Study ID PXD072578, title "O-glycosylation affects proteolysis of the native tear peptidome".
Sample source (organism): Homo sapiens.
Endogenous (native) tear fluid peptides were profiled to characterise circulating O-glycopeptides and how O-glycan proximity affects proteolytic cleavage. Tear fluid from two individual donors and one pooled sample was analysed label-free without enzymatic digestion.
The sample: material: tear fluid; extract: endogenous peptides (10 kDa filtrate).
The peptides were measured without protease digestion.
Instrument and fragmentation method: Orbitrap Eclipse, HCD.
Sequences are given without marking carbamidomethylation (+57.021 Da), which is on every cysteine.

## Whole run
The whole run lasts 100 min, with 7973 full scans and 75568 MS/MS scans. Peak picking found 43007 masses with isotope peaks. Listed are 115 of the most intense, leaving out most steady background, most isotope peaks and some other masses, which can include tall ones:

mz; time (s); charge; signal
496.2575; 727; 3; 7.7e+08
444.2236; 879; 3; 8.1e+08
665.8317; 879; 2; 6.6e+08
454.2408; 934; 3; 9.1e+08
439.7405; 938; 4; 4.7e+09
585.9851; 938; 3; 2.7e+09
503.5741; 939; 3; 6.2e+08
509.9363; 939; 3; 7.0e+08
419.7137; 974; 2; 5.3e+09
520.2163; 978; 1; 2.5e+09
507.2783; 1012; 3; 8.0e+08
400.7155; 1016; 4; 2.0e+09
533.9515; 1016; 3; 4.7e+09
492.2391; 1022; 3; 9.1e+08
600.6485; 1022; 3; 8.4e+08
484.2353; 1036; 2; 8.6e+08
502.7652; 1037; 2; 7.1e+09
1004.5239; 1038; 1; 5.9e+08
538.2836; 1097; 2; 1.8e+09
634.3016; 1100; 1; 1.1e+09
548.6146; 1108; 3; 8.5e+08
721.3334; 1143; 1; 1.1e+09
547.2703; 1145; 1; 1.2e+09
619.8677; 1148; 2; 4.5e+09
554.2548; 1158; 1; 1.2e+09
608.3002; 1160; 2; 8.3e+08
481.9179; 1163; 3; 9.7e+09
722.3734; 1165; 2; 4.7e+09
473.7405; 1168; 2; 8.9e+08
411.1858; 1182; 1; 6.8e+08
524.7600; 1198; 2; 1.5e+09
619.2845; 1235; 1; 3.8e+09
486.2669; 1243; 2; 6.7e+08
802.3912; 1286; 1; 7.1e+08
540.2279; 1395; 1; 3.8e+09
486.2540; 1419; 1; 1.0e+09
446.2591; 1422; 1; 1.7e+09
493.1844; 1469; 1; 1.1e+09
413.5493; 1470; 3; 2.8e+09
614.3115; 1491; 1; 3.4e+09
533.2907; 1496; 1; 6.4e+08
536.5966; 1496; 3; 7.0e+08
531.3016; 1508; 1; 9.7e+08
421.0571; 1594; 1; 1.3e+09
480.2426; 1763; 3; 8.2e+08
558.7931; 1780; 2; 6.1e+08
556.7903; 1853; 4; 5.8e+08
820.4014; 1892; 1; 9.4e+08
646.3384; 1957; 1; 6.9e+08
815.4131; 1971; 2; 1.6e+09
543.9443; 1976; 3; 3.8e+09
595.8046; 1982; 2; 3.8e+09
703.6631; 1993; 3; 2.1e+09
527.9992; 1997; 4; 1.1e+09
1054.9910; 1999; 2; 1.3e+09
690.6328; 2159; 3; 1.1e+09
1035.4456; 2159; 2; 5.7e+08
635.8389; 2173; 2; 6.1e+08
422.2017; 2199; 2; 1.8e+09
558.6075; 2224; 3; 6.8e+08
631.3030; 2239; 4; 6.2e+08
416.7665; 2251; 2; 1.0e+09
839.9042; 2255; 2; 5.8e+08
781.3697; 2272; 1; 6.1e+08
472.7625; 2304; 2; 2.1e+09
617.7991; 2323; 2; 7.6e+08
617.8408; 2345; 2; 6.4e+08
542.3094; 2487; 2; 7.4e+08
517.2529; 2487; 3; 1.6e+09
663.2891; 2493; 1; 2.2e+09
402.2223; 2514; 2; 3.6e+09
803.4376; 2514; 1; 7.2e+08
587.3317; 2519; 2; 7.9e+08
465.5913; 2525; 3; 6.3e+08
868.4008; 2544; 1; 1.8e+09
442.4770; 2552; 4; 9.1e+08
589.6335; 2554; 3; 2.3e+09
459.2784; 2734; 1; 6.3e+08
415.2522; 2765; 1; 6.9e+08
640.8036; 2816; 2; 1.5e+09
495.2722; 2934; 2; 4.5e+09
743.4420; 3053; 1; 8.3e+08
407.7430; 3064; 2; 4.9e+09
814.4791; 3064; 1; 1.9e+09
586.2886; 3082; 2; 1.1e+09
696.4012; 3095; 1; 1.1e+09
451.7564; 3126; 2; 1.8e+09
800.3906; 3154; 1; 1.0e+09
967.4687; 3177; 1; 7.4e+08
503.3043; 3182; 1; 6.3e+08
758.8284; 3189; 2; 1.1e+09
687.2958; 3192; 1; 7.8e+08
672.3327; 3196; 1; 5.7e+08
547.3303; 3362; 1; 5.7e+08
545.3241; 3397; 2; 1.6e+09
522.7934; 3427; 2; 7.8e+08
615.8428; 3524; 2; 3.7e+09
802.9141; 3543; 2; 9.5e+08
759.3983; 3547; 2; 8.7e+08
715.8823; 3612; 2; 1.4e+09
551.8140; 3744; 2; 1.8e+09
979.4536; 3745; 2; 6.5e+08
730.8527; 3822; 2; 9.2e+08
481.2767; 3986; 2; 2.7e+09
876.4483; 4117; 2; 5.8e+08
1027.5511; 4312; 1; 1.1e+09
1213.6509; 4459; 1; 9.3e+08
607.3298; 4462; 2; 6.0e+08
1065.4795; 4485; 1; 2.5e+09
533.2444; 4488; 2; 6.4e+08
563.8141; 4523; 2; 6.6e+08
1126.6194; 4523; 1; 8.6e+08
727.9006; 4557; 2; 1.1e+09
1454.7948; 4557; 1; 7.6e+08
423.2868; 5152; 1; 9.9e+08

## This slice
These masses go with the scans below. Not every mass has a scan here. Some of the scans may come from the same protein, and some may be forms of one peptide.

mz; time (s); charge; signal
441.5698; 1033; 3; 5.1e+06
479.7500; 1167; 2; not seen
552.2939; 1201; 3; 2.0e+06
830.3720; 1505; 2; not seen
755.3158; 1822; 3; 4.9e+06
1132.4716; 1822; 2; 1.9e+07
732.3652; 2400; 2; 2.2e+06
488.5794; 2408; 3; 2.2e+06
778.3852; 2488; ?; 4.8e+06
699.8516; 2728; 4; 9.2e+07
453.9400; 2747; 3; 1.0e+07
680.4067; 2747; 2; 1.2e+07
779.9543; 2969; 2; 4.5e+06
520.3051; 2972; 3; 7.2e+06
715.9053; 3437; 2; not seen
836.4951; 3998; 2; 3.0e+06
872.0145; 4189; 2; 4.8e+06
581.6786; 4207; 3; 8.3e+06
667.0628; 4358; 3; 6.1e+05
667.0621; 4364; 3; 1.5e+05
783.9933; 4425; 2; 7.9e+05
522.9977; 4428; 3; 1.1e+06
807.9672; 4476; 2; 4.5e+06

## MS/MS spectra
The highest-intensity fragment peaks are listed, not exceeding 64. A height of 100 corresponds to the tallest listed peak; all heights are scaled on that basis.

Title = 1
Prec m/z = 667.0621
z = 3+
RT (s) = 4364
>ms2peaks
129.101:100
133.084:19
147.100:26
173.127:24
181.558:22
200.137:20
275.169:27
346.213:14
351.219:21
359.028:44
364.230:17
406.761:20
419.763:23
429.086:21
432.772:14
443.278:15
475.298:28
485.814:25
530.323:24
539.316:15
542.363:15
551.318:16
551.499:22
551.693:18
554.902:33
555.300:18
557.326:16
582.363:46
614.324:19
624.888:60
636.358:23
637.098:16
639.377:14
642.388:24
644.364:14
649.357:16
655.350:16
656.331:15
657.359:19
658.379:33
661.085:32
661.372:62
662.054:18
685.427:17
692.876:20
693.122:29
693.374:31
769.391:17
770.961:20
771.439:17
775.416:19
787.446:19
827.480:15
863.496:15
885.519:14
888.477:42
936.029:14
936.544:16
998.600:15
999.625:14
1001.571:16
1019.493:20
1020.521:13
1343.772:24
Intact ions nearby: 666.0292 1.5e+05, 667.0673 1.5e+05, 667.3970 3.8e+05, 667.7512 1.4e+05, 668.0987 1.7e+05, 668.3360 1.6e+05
Matches: {"KSIVEKSILLTEQALAKAG": 0.99}
Peak annotations: 275.17 y3; 346.21 y4; 443.28 b8^2; 530.32 y6; 539.32 b5-H2O; 557.33 b5; 658.38 y7; 685.43 b6; 770.96 b14^2; 787.45 y8; 827.48 b15^2; 888.48 y9; 936.03 y18^2; 1001.57 y10

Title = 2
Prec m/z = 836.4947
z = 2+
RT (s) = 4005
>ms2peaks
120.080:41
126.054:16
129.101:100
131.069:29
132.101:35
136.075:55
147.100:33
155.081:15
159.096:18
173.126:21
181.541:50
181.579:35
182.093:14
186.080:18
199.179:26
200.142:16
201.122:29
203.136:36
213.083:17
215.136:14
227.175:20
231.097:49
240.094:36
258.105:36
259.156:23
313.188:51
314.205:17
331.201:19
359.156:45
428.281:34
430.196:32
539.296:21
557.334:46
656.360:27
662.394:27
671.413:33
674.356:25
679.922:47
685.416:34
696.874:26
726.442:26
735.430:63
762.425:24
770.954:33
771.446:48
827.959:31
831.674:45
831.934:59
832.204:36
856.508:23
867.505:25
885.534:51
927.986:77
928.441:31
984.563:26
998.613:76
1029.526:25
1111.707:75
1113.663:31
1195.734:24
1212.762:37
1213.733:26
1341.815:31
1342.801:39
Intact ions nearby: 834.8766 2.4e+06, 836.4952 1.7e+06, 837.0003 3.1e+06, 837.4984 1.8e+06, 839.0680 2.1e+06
Compared with scan 1, this peptide measures about 327.19 Da lighter. Recurring here: that scan's b5, b6 and b14^2. Moved by the same mass: scan 1's y6 to 203.14 (y2 here).
Matches: {"KSIVEKSILLTEQAL": 0.99}
Peak annotations: 132.10 y1; 203.14 y2; 313.19 y3-H2O; 314.21 SIL internal; 331.20 y3; 359.16 TEQ internal; 428.28 b4; 430.20 TEQA internal; 557.33 b5; 656.36 y6-H2O; 662.39 b12-H2O^2; 671.41 b12^2; 685.42 b6; 735.43 b13^2; 762.43 b14-NH3^2; 770.95 b14^2; 885.53 b8; 998.61 b9; 1111.71 b10; 1195.73 b11-NH3; 1212.76 b11; 1341.82 b12

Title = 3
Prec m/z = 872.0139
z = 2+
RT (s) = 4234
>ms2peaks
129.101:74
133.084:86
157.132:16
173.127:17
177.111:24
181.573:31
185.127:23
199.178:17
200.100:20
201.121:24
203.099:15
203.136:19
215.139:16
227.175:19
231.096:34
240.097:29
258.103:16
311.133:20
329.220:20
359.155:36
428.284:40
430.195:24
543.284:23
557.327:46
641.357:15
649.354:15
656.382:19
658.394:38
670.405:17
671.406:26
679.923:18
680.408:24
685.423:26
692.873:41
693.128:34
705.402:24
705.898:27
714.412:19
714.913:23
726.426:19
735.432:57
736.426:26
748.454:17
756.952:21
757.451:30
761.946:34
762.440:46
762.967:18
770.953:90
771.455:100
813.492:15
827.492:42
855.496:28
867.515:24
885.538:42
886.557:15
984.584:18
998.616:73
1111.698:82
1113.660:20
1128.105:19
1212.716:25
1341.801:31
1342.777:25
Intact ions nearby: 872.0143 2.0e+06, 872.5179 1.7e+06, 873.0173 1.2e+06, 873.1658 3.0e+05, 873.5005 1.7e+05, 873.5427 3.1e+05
Relative to scan 2, the neutral mass is about 71.04 Da heavier. Recurring here: scan 2's b6, b8, b9, b10, b12, b12^2, b13^2 and b14^2. Moved by the same mass: that scan's y1 to 203.14 (y2 here).
Matches: {"KSIVEKSILLTEQALA": 0.99}
Peak annotations: 185.13 y2-H2O; 203.14 y2; 329.22 b3; 359.16 TEQ internal; 428.28 b4; 430.20 TEQA internal; 557.33 b5; 671.41 b12^2; 685.42 b6; 726.43 b13-H2O^2; 735.43 b13^2; 761.95 b14-H2O^2; 762.44 b14-NH3^2; 770.95 b14^2; 771.46 b14^2 iso1; 827.49 b15^2; 867.52 b8-H2O; 885.54 b8; 998.62 b9; 1111.70 b10; 1341.80 b12

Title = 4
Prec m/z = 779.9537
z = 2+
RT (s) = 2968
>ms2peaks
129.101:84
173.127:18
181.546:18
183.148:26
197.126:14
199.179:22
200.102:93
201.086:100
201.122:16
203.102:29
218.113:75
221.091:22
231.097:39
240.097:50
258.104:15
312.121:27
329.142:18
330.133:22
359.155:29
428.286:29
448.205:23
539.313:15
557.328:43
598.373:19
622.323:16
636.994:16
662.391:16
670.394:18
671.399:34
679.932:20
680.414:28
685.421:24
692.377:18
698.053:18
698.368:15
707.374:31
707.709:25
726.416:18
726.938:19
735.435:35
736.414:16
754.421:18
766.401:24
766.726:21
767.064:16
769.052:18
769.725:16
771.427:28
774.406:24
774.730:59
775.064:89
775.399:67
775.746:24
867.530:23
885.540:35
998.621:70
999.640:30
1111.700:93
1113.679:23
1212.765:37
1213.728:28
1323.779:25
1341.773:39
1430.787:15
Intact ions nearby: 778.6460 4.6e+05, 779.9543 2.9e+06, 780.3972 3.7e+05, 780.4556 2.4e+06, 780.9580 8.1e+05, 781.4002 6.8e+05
Against scan 2, this peptide measures about 113.08 Da lighter. Shared peaks include scan 2's b5, b6, b8, b9, b10, b11, b12^2 and b13^2. Moved by the same mass: that scan's y3 to 218.11 (y2 here).
Matches: {"KSIVEKSILLTEQA": 0.99}
Peak annotations: 200.10 y2-H2O; 201.09 y2-NH3; 218.11 y2; 329.14 y3-H2O; 330.13 y3-NH3; 359.16 TEQ internal; 428.29 b4; 448.21 y4; 539.31 b5-H2O; 557.33 b5; 598.37 b11-NH3^2; 662.39 b12-H2O^2; 671.40 b12^2; 685.42 b6; 726.42 b13-H2O^2; 735.44 b13^2; 867.53 b8-H2O; 885.54 b8; 998.62 b9; 1111.70 b10; 1212.77 b11; 1323.78 b12-H2O; 1341.77 b12; 1430.79 y13

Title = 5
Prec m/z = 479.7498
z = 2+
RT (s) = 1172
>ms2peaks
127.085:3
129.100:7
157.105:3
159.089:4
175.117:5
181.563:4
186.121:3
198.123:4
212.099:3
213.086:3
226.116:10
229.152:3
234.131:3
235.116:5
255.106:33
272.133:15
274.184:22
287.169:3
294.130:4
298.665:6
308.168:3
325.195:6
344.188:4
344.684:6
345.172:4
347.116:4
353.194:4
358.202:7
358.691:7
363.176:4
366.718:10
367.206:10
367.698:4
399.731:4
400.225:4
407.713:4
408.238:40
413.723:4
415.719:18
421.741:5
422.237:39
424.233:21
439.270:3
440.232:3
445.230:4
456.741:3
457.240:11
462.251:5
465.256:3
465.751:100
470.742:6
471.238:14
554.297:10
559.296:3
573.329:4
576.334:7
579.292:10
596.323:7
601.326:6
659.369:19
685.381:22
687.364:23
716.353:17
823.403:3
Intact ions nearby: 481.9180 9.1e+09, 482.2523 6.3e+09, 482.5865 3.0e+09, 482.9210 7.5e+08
Matches: no peptide assigned

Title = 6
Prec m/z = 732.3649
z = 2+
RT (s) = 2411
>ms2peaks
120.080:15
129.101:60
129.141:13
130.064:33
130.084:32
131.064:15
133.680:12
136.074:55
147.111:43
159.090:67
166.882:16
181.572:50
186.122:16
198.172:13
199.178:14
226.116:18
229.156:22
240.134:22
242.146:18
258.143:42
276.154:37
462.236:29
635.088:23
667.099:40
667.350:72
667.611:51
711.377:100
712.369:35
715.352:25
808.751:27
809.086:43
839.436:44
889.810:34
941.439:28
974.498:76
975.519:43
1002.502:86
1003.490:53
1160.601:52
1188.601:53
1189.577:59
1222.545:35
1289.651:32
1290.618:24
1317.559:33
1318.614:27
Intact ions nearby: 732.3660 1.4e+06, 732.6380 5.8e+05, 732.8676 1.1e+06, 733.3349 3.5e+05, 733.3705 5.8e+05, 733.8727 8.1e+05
Matches: {"AGIPRTDQYWEK": 0.99}
Peak annotations: 129.10 y1-H2O; 130.08 y1-NH3; 136.07 imm Y; 147.11 y1; 159.09 imm W; 242.15 b3; 258.14 y2-H2O; 276.15 y2; 462.24 y3; 711.38 b7; 839.44 b8; 974.50 a9; 1002.50 b9; 1188.60 b10

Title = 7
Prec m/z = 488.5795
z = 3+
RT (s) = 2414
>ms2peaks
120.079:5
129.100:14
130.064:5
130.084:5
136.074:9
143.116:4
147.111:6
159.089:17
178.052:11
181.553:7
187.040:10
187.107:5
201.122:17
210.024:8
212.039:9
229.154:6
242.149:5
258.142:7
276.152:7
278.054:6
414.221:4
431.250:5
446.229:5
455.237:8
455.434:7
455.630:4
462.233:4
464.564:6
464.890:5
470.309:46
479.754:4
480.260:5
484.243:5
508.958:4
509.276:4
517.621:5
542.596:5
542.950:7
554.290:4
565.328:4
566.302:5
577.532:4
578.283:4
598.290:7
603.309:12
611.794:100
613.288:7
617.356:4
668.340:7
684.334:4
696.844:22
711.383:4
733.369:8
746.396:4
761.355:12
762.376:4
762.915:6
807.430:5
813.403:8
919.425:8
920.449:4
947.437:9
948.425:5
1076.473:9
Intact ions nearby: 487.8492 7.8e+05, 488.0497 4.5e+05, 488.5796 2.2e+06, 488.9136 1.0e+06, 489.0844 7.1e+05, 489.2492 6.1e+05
Same neutral mass as scan 6, at another charge and at about the same time. Shared peaks include that scan's b3, b7, y1, y2 and y3.
Matches: {"AGIPRTDQYWEK": 0.99}
Peak annotations: 129.10 y1-H2O; 136.07 imm Y; 147.11 y1; 159.09 imm W; 242.15 b3; 258.14 y2-H2O; 276.15 y2; 462.23 y3; 598.29 PRTDQ internal; 611.79 y9^2; 668.34 y10^2; 696.84 y11^2; 711.38 b7; 761.36 PRTDQY internal

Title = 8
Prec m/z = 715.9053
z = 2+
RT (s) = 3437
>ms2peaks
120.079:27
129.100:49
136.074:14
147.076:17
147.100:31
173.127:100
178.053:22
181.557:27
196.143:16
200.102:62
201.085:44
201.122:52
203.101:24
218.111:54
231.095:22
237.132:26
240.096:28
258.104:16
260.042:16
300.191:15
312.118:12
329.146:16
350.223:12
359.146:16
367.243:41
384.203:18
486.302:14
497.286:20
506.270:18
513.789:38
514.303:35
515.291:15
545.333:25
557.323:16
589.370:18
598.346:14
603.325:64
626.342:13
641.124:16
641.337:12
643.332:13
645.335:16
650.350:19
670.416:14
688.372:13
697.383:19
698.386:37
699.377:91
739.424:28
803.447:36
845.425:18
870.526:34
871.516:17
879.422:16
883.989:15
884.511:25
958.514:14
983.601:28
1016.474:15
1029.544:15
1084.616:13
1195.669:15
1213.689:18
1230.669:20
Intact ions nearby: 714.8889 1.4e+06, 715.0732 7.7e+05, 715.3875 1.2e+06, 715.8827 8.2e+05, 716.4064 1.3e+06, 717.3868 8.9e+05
Relative to scan 4, the neutral mass is about 128.10 Da lighter. The peaks in common include scan 4's y2. Shifted by that mass: scan 4's b4 to 300.19 (b3 here), b6 to 557.32 (b5 here), b9 to 870.53 (b8 here), b10 to 983.60 (b9 here), b12 to 1213.69 (b11 here).
Matches: {"SIVEKSILLTEQA": 0.99}
Peak annotations: 173.13 a2; 200.10 y2-H2O; 201.09 y2-NH3; 201.12 b2; 218.11 y2; 300.19 b3; 329.15 y3-H2O; 557.32 b5; 598.35 b11-H2O^2; 626.34 b6-H2O; 739.42 b7-H2O; 870.53 b8; 983.60 b9; 1195.67 b11-H2O; 1213.69 b11; 1230.67 y11

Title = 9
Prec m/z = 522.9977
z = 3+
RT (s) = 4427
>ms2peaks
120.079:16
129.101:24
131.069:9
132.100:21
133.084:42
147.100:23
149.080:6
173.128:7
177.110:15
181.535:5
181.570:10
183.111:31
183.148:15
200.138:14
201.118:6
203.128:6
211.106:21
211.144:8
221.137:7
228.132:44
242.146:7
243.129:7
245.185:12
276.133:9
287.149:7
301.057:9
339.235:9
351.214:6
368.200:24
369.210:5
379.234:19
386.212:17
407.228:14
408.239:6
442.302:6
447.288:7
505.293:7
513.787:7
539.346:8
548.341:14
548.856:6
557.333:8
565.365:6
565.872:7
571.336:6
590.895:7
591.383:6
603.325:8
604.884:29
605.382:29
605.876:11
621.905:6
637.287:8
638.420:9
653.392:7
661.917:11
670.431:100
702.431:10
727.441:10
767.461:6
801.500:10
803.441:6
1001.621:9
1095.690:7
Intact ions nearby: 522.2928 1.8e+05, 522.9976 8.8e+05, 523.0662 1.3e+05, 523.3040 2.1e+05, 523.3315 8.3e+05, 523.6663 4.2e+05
Matches: {"LNPLKSIVEKSILL": 0.99}
Peak annotations: 132.10 y1; 200.14 a2; 211.11 b2-NH3; 228.13 b2; 245.19 y2; 339.24 PLK internal; 442.30 LKSI internal; 447.29 y12^3; 565.37 y10^2; 565.87 y10^2 iso1; 621.91 y11^2; 638.42 PLKSIV internal; 653.39 b6; 661.92 b12^2; 670.43 y12^2; 702.43 y6; 727.44 y13^2; 801.50 y7; 1001.62 y9

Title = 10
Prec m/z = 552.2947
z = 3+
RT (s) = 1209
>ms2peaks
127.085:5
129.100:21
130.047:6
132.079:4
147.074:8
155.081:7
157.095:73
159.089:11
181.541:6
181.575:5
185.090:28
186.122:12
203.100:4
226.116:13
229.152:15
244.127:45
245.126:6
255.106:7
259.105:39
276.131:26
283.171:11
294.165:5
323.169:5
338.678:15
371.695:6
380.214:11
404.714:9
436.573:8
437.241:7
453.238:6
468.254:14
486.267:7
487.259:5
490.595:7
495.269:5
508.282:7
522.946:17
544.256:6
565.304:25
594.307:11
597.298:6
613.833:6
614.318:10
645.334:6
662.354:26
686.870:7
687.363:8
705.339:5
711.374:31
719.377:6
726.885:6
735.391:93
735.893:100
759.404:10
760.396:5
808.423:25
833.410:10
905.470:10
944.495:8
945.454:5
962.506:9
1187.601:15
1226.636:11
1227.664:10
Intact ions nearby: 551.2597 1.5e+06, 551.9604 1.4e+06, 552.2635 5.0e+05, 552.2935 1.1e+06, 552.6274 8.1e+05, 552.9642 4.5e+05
Matches: {"KGKPGPQGYPGVGKPGM": 0.15, "PQIEVTRFPRPMSP": 0.10, "anything else": 0.75}
Another sequence also explains some of the peaks.
Peak annotations (best match): 186.12 b2; 245.13 y5^2; 323.17 y7^2; 371.70 y8^2; 453.24 y9^2; 490.60 y15^3; 594.31 y12^2; 645.33 y7; 735.39 y15^2; 735.89 y15^2 iso1; 905.47 y9; 945.45 y10-NH3; 1187.60 y12

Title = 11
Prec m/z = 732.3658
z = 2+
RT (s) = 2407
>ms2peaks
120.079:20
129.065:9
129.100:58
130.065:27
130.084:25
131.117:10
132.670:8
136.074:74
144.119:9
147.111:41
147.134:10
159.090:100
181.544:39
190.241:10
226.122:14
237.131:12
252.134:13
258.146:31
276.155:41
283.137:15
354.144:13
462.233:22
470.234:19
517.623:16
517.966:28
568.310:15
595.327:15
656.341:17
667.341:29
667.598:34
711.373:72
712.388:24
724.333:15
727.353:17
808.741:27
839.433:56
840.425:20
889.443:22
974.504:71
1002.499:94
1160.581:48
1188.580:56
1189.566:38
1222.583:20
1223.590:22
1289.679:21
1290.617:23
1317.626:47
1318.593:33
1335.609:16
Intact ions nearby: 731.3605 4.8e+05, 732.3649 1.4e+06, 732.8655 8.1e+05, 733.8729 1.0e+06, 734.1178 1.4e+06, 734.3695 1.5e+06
Same neutral mass as scan 7, in a different charge state and at about the same time. Shared peaks include scan 7's b7, y1, y2 and y3.
Matches: {"AGIPRTDQYWEK": 0.99}
Peak annotations: 129.07 b2; 129.10 y1-H2O; 130.08 y1-NH3; 136.07 imm Y; 147.11 y1; 159.09 imm W; 258.15 y2-H2O; 276.16 y2; 462.23 y3; 470.23 PRTD internal; 711.37 b7; 839.43 b8; 974.50 a9; 1002.50 b9; 1160.58 a10; 1188.58 b10; 1222.58 y9; 1223.59 y9 iso1; 1317.63 b11

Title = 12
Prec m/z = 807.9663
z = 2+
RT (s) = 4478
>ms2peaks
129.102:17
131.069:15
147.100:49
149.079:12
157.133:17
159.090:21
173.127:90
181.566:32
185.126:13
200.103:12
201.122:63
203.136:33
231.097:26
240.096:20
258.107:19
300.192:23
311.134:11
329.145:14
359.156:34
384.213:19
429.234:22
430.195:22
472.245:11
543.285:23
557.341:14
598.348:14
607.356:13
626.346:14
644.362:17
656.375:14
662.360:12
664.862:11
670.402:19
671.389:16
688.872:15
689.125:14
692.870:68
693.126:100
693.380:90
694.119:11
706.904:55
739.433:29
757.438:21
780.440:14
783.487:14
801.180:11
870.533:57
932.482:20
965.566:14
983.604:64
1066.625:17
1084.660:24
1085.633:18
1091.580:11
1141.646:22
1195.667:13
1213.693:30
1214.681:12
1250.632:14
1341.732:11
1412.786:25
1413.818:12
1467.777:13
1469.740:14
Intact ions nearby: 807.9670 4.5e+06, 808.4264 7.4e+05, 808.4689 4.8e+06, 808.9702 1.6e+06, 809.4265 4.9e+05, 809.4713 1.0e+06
Compared with scan 3, the neutral mass is about 128.10 Da lighter. Recurring here: scan 3's y2. Moved by the same mass: that scan's b3 to 201.12 (b2 here), b4 to 300.19 (b3 here), b5 to 429.23 (b4 here), b8 to 757.44 (b7 here), b9 to 870.53 (b8 here).
Matches: {"SIVEKSILLTEQALA": 0.99}
Peak annotations: 173.13 a2; 201.12 b2; 203.14 y2; 300.19 b3; 311.13 EQA-H2O internal; 329.15 EQA internal; 359.16 TEQ internal; 429.23 b4; 430.20 TEQA internal; 598.35 b11-H2O^2; 607.36 b11^2; 626.35 b6-H2O; 644.36 b6; 671.39 b12^2; 706.90 b13^2; 739.43 b7-H2O; 757.44 b7; 870.53 b8; 983.60 b9; 1084.66 b10; 1213.69 b11; 1412.79 b13

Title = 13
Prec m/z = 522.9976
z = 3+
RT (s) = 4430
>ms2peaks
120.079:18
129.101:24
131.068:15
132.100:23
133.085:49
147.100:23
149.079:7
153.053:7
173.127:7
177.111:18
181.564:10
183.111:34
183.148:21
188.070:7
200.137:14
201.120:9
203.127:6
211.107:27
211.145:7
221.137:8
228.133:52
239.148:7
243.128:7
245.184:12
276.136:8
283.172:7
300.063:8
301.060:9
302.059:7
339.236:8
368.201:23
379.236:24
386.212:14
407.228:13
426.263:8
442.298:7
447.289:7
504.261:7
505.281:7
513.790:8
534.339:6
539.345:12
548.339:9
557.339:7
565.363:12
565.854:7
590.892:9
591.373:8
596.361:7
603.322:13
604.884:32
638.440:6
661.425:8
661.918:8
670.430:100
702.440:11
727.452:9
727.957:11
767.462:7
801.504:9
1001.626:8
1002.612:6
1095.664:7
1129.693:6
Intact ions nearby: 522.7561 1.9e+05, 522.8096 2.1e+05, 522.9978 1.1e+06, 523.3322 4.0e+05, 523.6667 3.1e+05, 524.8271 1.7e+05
Same precursor as scan 9 and at about the same time. Shared peaks include scan 9's y2, y6, y7, y9, y10^2, y12^2, y12^3 and y13^2.
Matches: {"LNPLKSIVEKSILL": 0.99}
Peak annotations: 132.10 y1; 200.14 a2; 211.11 b2-NH3; 228.13 b2; 245.18 y2; 339.24 PLK internal; 447.29 y12^3; 565.36 y10^2; 596.36 b11-H2O^2; 661.43 y12-H2O^2; 661.92 b12^2; 670.43 y12^2; 702.44 y6; 727.45 y13^2; 727.96 y13^2 iso1; 801.50 y7; 1001.63 y9

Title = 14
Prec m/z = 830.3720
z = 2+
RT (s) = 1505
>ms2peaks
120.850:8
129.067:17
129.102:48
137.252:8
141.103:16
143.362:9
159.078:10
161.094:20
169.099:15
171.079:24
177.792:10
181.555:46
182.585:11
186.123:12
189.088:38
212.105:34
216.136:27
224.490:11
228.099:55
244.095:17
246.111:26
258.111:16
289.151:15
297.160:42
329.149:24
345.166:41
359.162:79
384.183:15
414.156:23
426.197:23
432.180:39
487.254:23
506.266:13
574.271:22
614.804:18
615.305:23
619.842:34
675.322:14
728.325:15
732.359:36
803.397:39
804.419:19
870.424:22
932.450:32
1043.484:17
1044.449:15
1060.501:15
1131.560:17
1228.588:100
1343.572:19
Matches: {"STGADPAQEAGTSKPNE": 0.99}
Peak annotations: 129.07 GA internal; 141.10 PA-CO internal; 159.08 TG internal; 161.09 a2; 169.10 PA internal; 171.08 b2-H2O; 189.09 b2; 212.11 PN internal; 216.14 SK internal; 228.10 b3-H2O; 244.10 y2-H2O; 246.11 b3; 258.11 QE internal; 297.16 PAQ internal; 329.15 AQE internal; 359.16 y3; 432.18 b5; 487.25 y4; 614.80 y12^2; 615.31 y12^2 iso1; 728.33 b8; 732.36 y7; 803.40 y8; 932.45 y9; 1043.48 y10-NH3; 1060.50 y10; 1228.59 y12

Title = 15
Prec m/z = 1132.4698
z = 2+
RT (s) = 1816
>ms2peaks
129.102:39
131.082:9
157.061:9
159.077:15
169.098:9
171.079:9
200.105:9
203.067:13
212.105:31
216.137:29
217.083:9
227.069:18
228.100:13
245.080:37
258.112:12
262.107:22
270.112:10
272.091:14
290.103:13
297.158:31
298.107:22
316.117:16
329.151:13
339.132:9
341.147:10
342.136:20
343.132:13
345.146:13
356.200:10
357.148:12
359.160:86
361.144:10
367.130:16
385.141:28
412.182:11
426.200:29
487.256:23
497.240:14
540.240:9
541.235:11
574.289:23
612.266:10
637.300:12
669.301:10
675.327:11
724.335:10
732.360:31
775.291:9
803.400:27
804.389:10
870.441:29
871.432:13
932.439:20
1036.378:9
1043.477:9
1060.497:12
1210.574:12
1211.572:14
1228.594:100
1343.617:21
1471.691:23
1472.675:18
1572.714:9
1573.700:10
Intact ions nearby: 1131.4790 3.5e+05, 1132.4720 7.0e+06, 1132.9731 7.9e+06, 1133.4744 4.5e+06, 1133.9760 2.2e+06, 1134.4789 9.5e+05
Against scan 14, the neutral mass is about 604.20 Da heavier. The peaks in common include scan 14's y3, y4, y7, y8, y9, y10 and y12. Shifted by that mass: scan 14's b5 to 1036.38 (b11 here).
Matches: {"EDASSDSTGADPAQEAGTSKPNE": 0.99}
Peak annotations: 131.08 AS-CO internal; 159.08 AS internal; 169.10 PA internal; 200.11 AQ internal; 203.07 SD internal; 212.11 PN internal; 216.14 SK internal; 217.08 a2; 227.07 b2-H2O; 245.08 b2; 258.11 QE internal; 262.11 y2; 272.09 SSD-H2O internal; 290.10 SSD internal; 297.16 PAQ internal; 298.11 b3-H2O; 316.12 b3; 329.15 AQE internal; 341.15 y3-H2O; 342.14 y3-NH3; 345.15 TGAD internal; 359.16 y3; 385.14 b4-H2O; 426.20 PAQE internal; 487.26 y4; 497.24 PAQEA internal; 574.29 y5; 675.33 y6; 732.36 y7; 775.29 b8-H2O; 803.40 y8; 932.44 y9; 1036.38 b11; 1043.48 y10-NH3; 1060.50 y10; 1210.57 y12-H2O; 1211.57 y12-NH3; 1228.59 y12; 1343.62 y13; 1471.69 y15; 1572.71 y16

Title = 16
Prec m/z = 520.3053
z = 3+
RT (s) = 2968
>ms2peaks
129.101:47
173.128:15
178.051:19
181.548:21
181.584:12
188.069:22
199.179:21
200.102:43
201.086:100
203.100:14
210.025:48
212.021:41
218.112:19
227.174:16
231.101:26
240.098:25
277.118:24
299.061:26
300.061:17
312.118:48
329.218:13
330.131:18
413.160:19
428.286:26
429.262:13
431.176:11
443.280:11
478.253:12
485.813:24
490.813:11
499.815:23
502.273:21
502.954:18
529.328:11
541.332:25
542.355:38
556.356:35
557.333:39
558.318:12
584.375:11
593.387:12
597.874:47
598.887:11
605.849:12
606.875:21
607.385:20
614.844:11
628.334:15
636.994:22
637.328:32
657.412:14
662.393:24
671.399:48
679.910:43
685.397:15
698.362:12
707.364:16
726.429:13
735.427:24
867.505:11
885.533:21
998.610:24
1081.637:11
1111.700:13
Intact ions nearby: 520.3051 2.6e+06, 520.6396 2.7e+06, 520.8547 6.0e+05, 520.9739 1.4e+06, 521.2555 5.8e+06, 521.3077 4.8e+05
The same neutral mass as scan 4, at another charge and at about the same time. Shared peaks include scan 4's b4, b5, b8, b9, b10, b12^2, b13^2 and y2.
Matches: {"KSIVEKSILLTEQA": 0.99}
Peak annotations: 200.10 y2-H2O; 201.09 y2-NH3; 218.11 y2; 329.22 b3; 330.13 y3-NH3; 428.29 b4; 431.18 y4-NH3; 443.28 b8^2; 490.81 b9-H2O^2; 499.82 b9^2; 529.33 a5; 556.36 b10^2; 557.33 b5; 597.87 b11-H2O^2; 606.88 b11^2; 662.39 b12-H2O^2; 671.40 b12^2; 726.43 b13-H2O^2; 735.43 b13^2; 885.53 b8; 998.61 b9; 1111.70 b10

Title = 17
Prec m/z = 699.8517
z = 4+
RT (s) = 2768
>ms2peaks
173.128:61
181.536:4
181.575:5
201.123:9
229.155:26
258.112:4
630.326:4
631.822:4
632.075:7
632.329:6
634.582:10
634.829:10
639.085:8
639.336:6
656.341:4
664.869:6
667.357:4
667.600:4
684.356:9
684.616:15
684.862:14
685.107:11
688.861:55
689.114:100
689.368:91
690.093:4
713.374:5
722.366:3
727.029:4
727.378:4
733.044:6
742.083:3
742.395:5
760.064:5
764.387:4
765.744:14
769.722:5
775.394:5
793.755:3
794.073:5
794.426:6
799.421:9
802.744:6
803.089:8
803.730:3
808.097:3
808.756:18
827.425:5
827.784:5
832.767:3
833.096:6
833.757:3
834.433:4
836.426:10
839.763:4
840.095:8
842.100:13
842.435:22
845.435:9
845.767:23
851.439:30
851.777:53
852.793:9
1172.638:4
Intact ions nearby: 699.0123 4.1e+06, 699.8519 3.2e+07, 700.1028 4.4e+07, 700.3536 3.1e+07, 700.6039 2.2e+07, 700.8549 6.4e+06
Matches: unassigned

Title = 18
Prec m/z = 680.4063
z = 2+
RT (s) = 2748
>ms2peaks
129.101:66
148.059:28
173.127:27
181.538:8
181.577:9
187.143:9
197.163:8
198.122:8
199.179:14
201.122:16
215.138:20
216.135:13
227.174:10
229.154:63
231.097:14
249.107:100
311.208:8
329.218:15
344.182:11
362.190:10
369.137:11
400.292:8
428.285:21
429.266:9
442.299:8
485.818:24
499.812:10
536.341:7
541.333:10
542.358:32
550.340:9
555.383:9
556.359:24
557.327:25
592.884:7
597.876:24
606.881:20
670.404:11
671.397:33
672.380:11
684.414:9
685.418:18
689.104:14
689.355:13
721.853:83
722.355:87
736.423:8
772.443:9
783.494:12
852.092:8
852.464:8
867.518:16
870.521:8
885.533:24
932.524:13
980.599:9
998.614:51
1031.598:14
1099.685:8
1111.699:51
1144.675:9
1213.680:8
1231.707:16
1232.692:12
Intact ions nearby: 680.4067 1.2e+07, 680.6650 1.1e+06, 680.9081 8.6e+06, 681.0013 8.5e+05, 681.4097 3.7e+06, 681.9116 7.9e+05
Compared with scan 4, the neutral mass is about 199.09 Da lighter. The peaks in common include that scan's b4, b5, b6, b8, b9 and b10. Moved by the same mass: that scan's y4 to 249.11 (y2 here), y13 to 1231.71 (y11 here).
Matches: {"KSIVEKSILLTE": 0.99}
Peak annotations: 148.06 y1; 173.13 SI-CO internal; 187.14 LT-CO internal; 198.12 b2-H2O; 199.18 IL-CO internal; 201.12 SI internal; 215.14 LT internal; 216.14 b2; 227.17 IL internal; 231.10 y2-H2O; 249.11 y2; 311.21 b3-H2O; 329.22 b3; 344.18 y3-H2O; 362.19 y3; 400.29 a4; 428.29 b4; 442.30 KSIL internal; 499.81 b9^2; 556.36 b10^2; 557.33 b5; 597.88 b11-H2O^2; 606.88 b11^2; 671.40 p-H2O^2; 685.42 b6; 772.44 b7; 867.52 b8-H2O; 885.53 b8; 932.52 y8; 980.60 b9-H2O; 998.61 b9; 1031.60 y9; 1111.70 b10; 1144.68 y10; 1213.68 y11-H2O; 1231.71 y11

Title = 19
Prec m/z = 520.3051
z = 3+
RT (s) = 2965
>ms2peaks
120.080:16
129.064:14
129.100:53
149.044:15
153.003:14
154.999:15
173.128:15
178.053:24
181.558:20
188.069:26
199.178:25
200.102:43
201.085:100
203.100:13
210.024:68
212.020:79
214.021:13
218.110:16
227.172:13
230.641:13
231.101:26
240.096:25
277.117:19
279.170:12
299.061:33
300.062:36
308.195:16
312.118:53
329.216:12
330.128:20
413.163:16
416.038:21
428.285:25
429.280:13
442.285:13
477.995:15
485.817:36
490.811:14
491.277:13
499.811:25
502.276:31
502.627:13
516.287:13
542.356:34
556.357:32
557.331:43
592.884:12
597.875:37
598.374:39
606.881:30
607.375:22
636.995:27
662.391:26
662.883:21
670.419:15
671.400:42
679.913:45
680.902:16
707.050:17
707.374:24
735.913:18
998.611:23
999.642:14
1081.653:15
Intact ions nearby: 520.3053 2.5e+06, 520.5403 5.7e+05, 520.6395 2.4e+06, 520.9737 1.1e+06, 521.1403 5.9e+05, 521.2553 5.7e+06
Same precursor as scan 16 and at about the same time. The peaks in common include scan 16's b4, b5, b9, b9^2, b10^2, b11^2, b12^2 and y2.
Matches: {"KSIVEKSILLTEQA": 0.99}
Peak annotations: 200.10 y2-H2O; 201.09 y2-NH3; 218.11 y2; 279.17 b5^2; 329.22 b3; 330.13 y3-NH3; 428.29 b4; 490.81 b9-H2O^2; 499.81 b9^2; 556.36 b10^2; 557.33 b5; 597.88 b11-H2O^2; 598.37 b11-NH3^2; 606.88 b11^2; 662.39 b12-H2O^2; 662.88 b12-NH3^2; 671.40 b12^2; 998.61 b9

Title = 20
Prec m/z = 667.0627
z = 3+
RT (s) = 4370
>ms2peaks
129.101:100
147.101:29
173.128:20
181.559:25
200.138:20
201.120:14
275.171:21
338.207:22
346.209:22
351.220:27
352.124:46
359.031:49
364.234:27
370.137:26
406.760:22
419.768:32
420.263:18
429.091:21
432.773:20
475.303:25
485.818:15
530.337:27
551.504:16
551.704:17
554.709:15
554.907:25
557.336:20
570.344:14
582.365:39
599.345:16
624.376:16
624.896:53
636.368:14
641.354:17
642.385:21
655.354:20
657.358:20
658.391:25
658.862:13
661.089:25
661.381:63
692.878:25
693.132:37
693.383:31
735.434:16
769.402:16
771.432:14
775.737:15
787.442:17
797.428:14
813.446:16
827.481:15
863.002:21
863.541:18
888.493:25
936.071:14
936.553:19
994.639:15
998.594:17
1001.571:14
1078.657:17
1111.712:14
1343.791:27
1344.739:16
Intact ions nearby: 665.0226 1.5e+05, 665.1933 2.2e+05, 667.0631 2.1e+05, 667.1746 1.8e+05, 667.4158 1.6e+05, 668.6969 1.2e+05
Same precursor as scan 1 and at about the same time. The peaks in common include scan 1's b5, b15^2, y3, y4, y7, y8, y9 and y10.
Matches: {"KSIVEKSILLTEQALAKAG": 0.90}
Peak annotations: 275.17 y3; 346.21 y4; 530.34 y6; 557.34 b5; 641.35 y7-NH3; 658.39 y7; 661.38 p-NH3^3; 735.43 b13^2; 787.44 y8; 827.48 b15^2; 863.00 b16^2; 888.49 y9; 1001.57 y10; 1111.71 b10

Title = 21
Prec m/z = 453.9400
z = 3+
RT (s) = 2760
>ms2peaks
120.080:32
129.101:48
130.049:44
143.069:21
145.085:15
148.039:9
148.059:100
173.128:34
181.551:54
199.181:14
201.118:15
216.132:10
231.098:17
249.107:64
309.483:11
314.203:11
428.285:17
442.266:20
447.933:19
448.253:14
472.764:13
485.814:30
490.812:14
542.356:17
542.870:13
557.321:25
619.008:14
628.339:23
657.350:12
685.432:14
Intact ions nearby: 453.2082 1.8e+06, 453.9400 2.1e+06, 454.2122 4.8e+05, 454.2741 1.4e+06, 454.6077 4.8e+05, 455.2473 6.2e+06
The same neutral mass as scan 18, in a different charge state and at about the same time. The peaks in common include that scan's b2, b4, b5, y1 and y2.
Matches: {"KSIVEKSILLTE": 0.99}
Peak annotations: 130.05 y1-H2O; 148.06 y1; 216.13 b2; 231.10 y2-H2O; 249.11 y2; 314.20 SIL internal; 428.29 b4; 447.93 p-H2O^3; 490.81 b9-H2O^2; 557.32 b5

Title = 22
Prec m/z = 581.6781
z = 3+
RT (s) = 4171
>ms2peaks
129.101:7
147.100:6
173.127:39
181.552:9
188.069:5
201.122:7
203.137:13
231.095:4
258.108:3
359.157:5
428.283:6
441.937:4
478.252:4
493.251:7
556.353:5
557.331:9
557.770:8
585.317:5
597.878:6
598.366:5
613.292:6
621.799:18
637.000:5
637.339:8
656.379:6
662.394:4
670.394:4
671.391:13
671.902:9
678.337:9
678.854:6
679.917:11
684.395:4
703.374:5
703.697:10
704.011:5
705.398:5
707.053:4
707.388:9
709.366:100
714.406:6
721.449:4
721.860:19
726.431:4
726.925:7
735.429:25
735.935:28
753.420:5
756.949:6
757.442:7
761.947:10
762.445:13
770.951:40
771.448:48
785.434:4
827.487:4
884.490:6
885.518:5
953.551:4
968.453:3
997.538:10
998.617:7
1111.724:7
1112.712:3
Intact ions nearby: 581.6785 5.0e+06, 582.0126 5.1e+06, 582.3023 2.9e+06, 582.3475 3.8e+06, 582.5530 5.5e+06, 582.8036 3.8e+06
The same neutral mass as scan 3, at another charge. Shared peaks include scan 3's b4, b5, b9, b12^2, b13^2, b14^2, b15^2 and y2.
Matches: {"KSIVEKSILLTEQALA": 0.99}
Peak annotations: 203.14 y2; 359.16 TEQ internal; 428.28 b4; 556.35 b10^2; 557.33 b5; 597.88 b11-H2O^2; 598.37 b11-NH3^2; 662.39 b12-H2O^2; 671.39 b12^2; 726.43 b13-H2O^2; 735.43 b13^2; 735.94 b13^2 iso1; 761.95 b14-H2O^2; 762.45 b14-H2O^2 iso1; 770.95 b14^2; 771.45 b14^2 iso1; 827.49 b15^2; 953.55 y9-H2O; 998.62 b9

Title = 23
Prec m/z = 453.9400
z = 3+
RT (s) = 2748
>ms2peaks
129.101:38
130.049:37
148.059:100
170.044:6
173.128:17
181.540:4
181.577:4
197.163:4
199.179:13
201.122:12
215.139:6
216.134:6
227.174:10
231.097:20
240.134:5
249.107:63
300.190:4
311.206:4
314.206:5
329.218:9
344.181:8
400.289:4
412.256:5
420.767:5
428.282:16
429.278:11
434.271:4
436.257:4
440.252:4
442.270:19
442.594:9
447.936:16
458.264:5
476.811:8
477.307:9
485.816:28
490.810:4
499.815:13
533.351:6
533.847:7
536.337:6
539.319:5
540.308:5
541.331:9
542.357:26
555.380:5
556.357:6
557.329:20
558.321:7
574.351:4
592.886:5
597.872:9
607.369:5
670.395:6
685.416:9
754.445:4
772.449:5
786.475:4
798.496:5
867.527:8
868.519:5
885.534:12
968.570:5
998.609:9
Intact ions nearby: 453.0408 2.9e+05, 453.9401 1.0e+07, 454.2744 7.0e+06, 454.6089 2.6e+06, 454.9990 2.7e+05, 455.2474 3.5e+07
Same precursor as scan 21 and at about the same time. Shared peaks include scan 21's b2, b4, b5, y1 and y2.
Matches: {"KSIVEKSILLTE": 0.99}
Peak annotations: 130.05 y1-H2O; 148.06 y1; 173.13 SI-CO internal; 199.18 IL-CO internal; 201.12 SI internal; 215.14 LT internal; 216.13 b2; 227.17 IL internal; 231.10 y2-H2O; 249.11 y2; 300.19 SIV internal; 311.21 b3-H2O; 314.21 SIL internal; 329.22 b3; 344.18 y3-H2O; 400.29 a4; 428.28 b4; 434.27 b8-H2O^2; 447.94 p-H2O^3; 458.26 y8-NH3^2; 490.81 b9-H2O^2; 499.82 b9^2; 539.32 b5-H2O; 540.31 b5-NH3; 556.36 b10^2; 557.33 b5; 597.87 b11-H2O^2; 685.42 b6; 754.45 b7-H2O; 772.45 b7; 786.48 y7-NH3; 867.53 b8-H2O; 868.52 b8-NH3; 885.53 b8; 998.61 b9

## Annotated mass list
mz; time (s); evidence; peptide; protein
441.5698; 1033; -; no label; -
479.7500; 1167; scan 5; no label; -
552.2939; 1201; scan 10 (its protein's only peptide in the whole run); KGKPGPQGYPGVGKPGM (only a guess); COL8A1, if the peptide is right (rests on one peptide)
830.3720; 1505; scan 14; STGADPAQEAGTSKPNE; LACRT
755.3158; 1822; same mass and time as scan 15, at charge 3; EDASSDSTGADPAQEAGTSKPNE; LACRT
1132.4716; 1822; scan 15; EDASSDSTGADPAQEAGTSKPNE; LACRT
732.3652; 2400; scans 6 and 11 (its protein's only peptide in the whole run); AGIPRTDQYWEK; CTSB (rests on one peptide)
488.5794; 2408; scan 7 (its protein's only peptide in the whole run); AGIPRTDQYWEK; CTSB (rests on one peptide)
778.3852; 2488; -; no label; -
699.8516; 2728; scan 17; no label; -
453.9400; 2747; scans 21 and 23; KSIVEKSILLTE; LACRT
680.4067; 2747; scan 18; KSIVEKSILLTE; LACRT
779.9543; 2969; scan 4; KSIVEKSILLTEQA; LACRT
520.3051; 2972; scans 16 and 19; KSIVEKSILLTEQA; LACRT
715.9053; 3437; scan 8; SIVEKSILLTEQA; LACRT
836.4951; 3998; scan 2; KSIVEKSILLTEQAL; LACRT
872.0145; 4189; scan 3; KSIVEKSILLTEQALA; LACRT
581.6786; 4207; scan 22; KSIVEKSILLTEQALA; LACRT
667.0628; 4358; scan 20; KSIVEKSILLTEQALAKAG; LACRT
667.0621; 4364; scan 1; KSIVEKSILLTEQALAKAG; LACRT
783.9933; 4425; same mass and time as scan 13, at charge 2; LNPLKSIVEKSILL; LACRT
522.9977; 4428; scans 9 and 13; LNPLKSIVEKSILL; LACRT
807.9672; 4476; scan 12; SIVEKSILLTEQALA; LACRT

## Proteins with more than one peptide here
- Scans 1, 2, 3, 4, 8, 9, 12, 13, 14, 15, 16, 18, 19, 20, 21, 22 and 23: 10 peptides of Extracellular glycoprotein lacritin (LACRT, Q9GZZ8). These scans cover residues 20-42 and 81-103 of its 138 residues.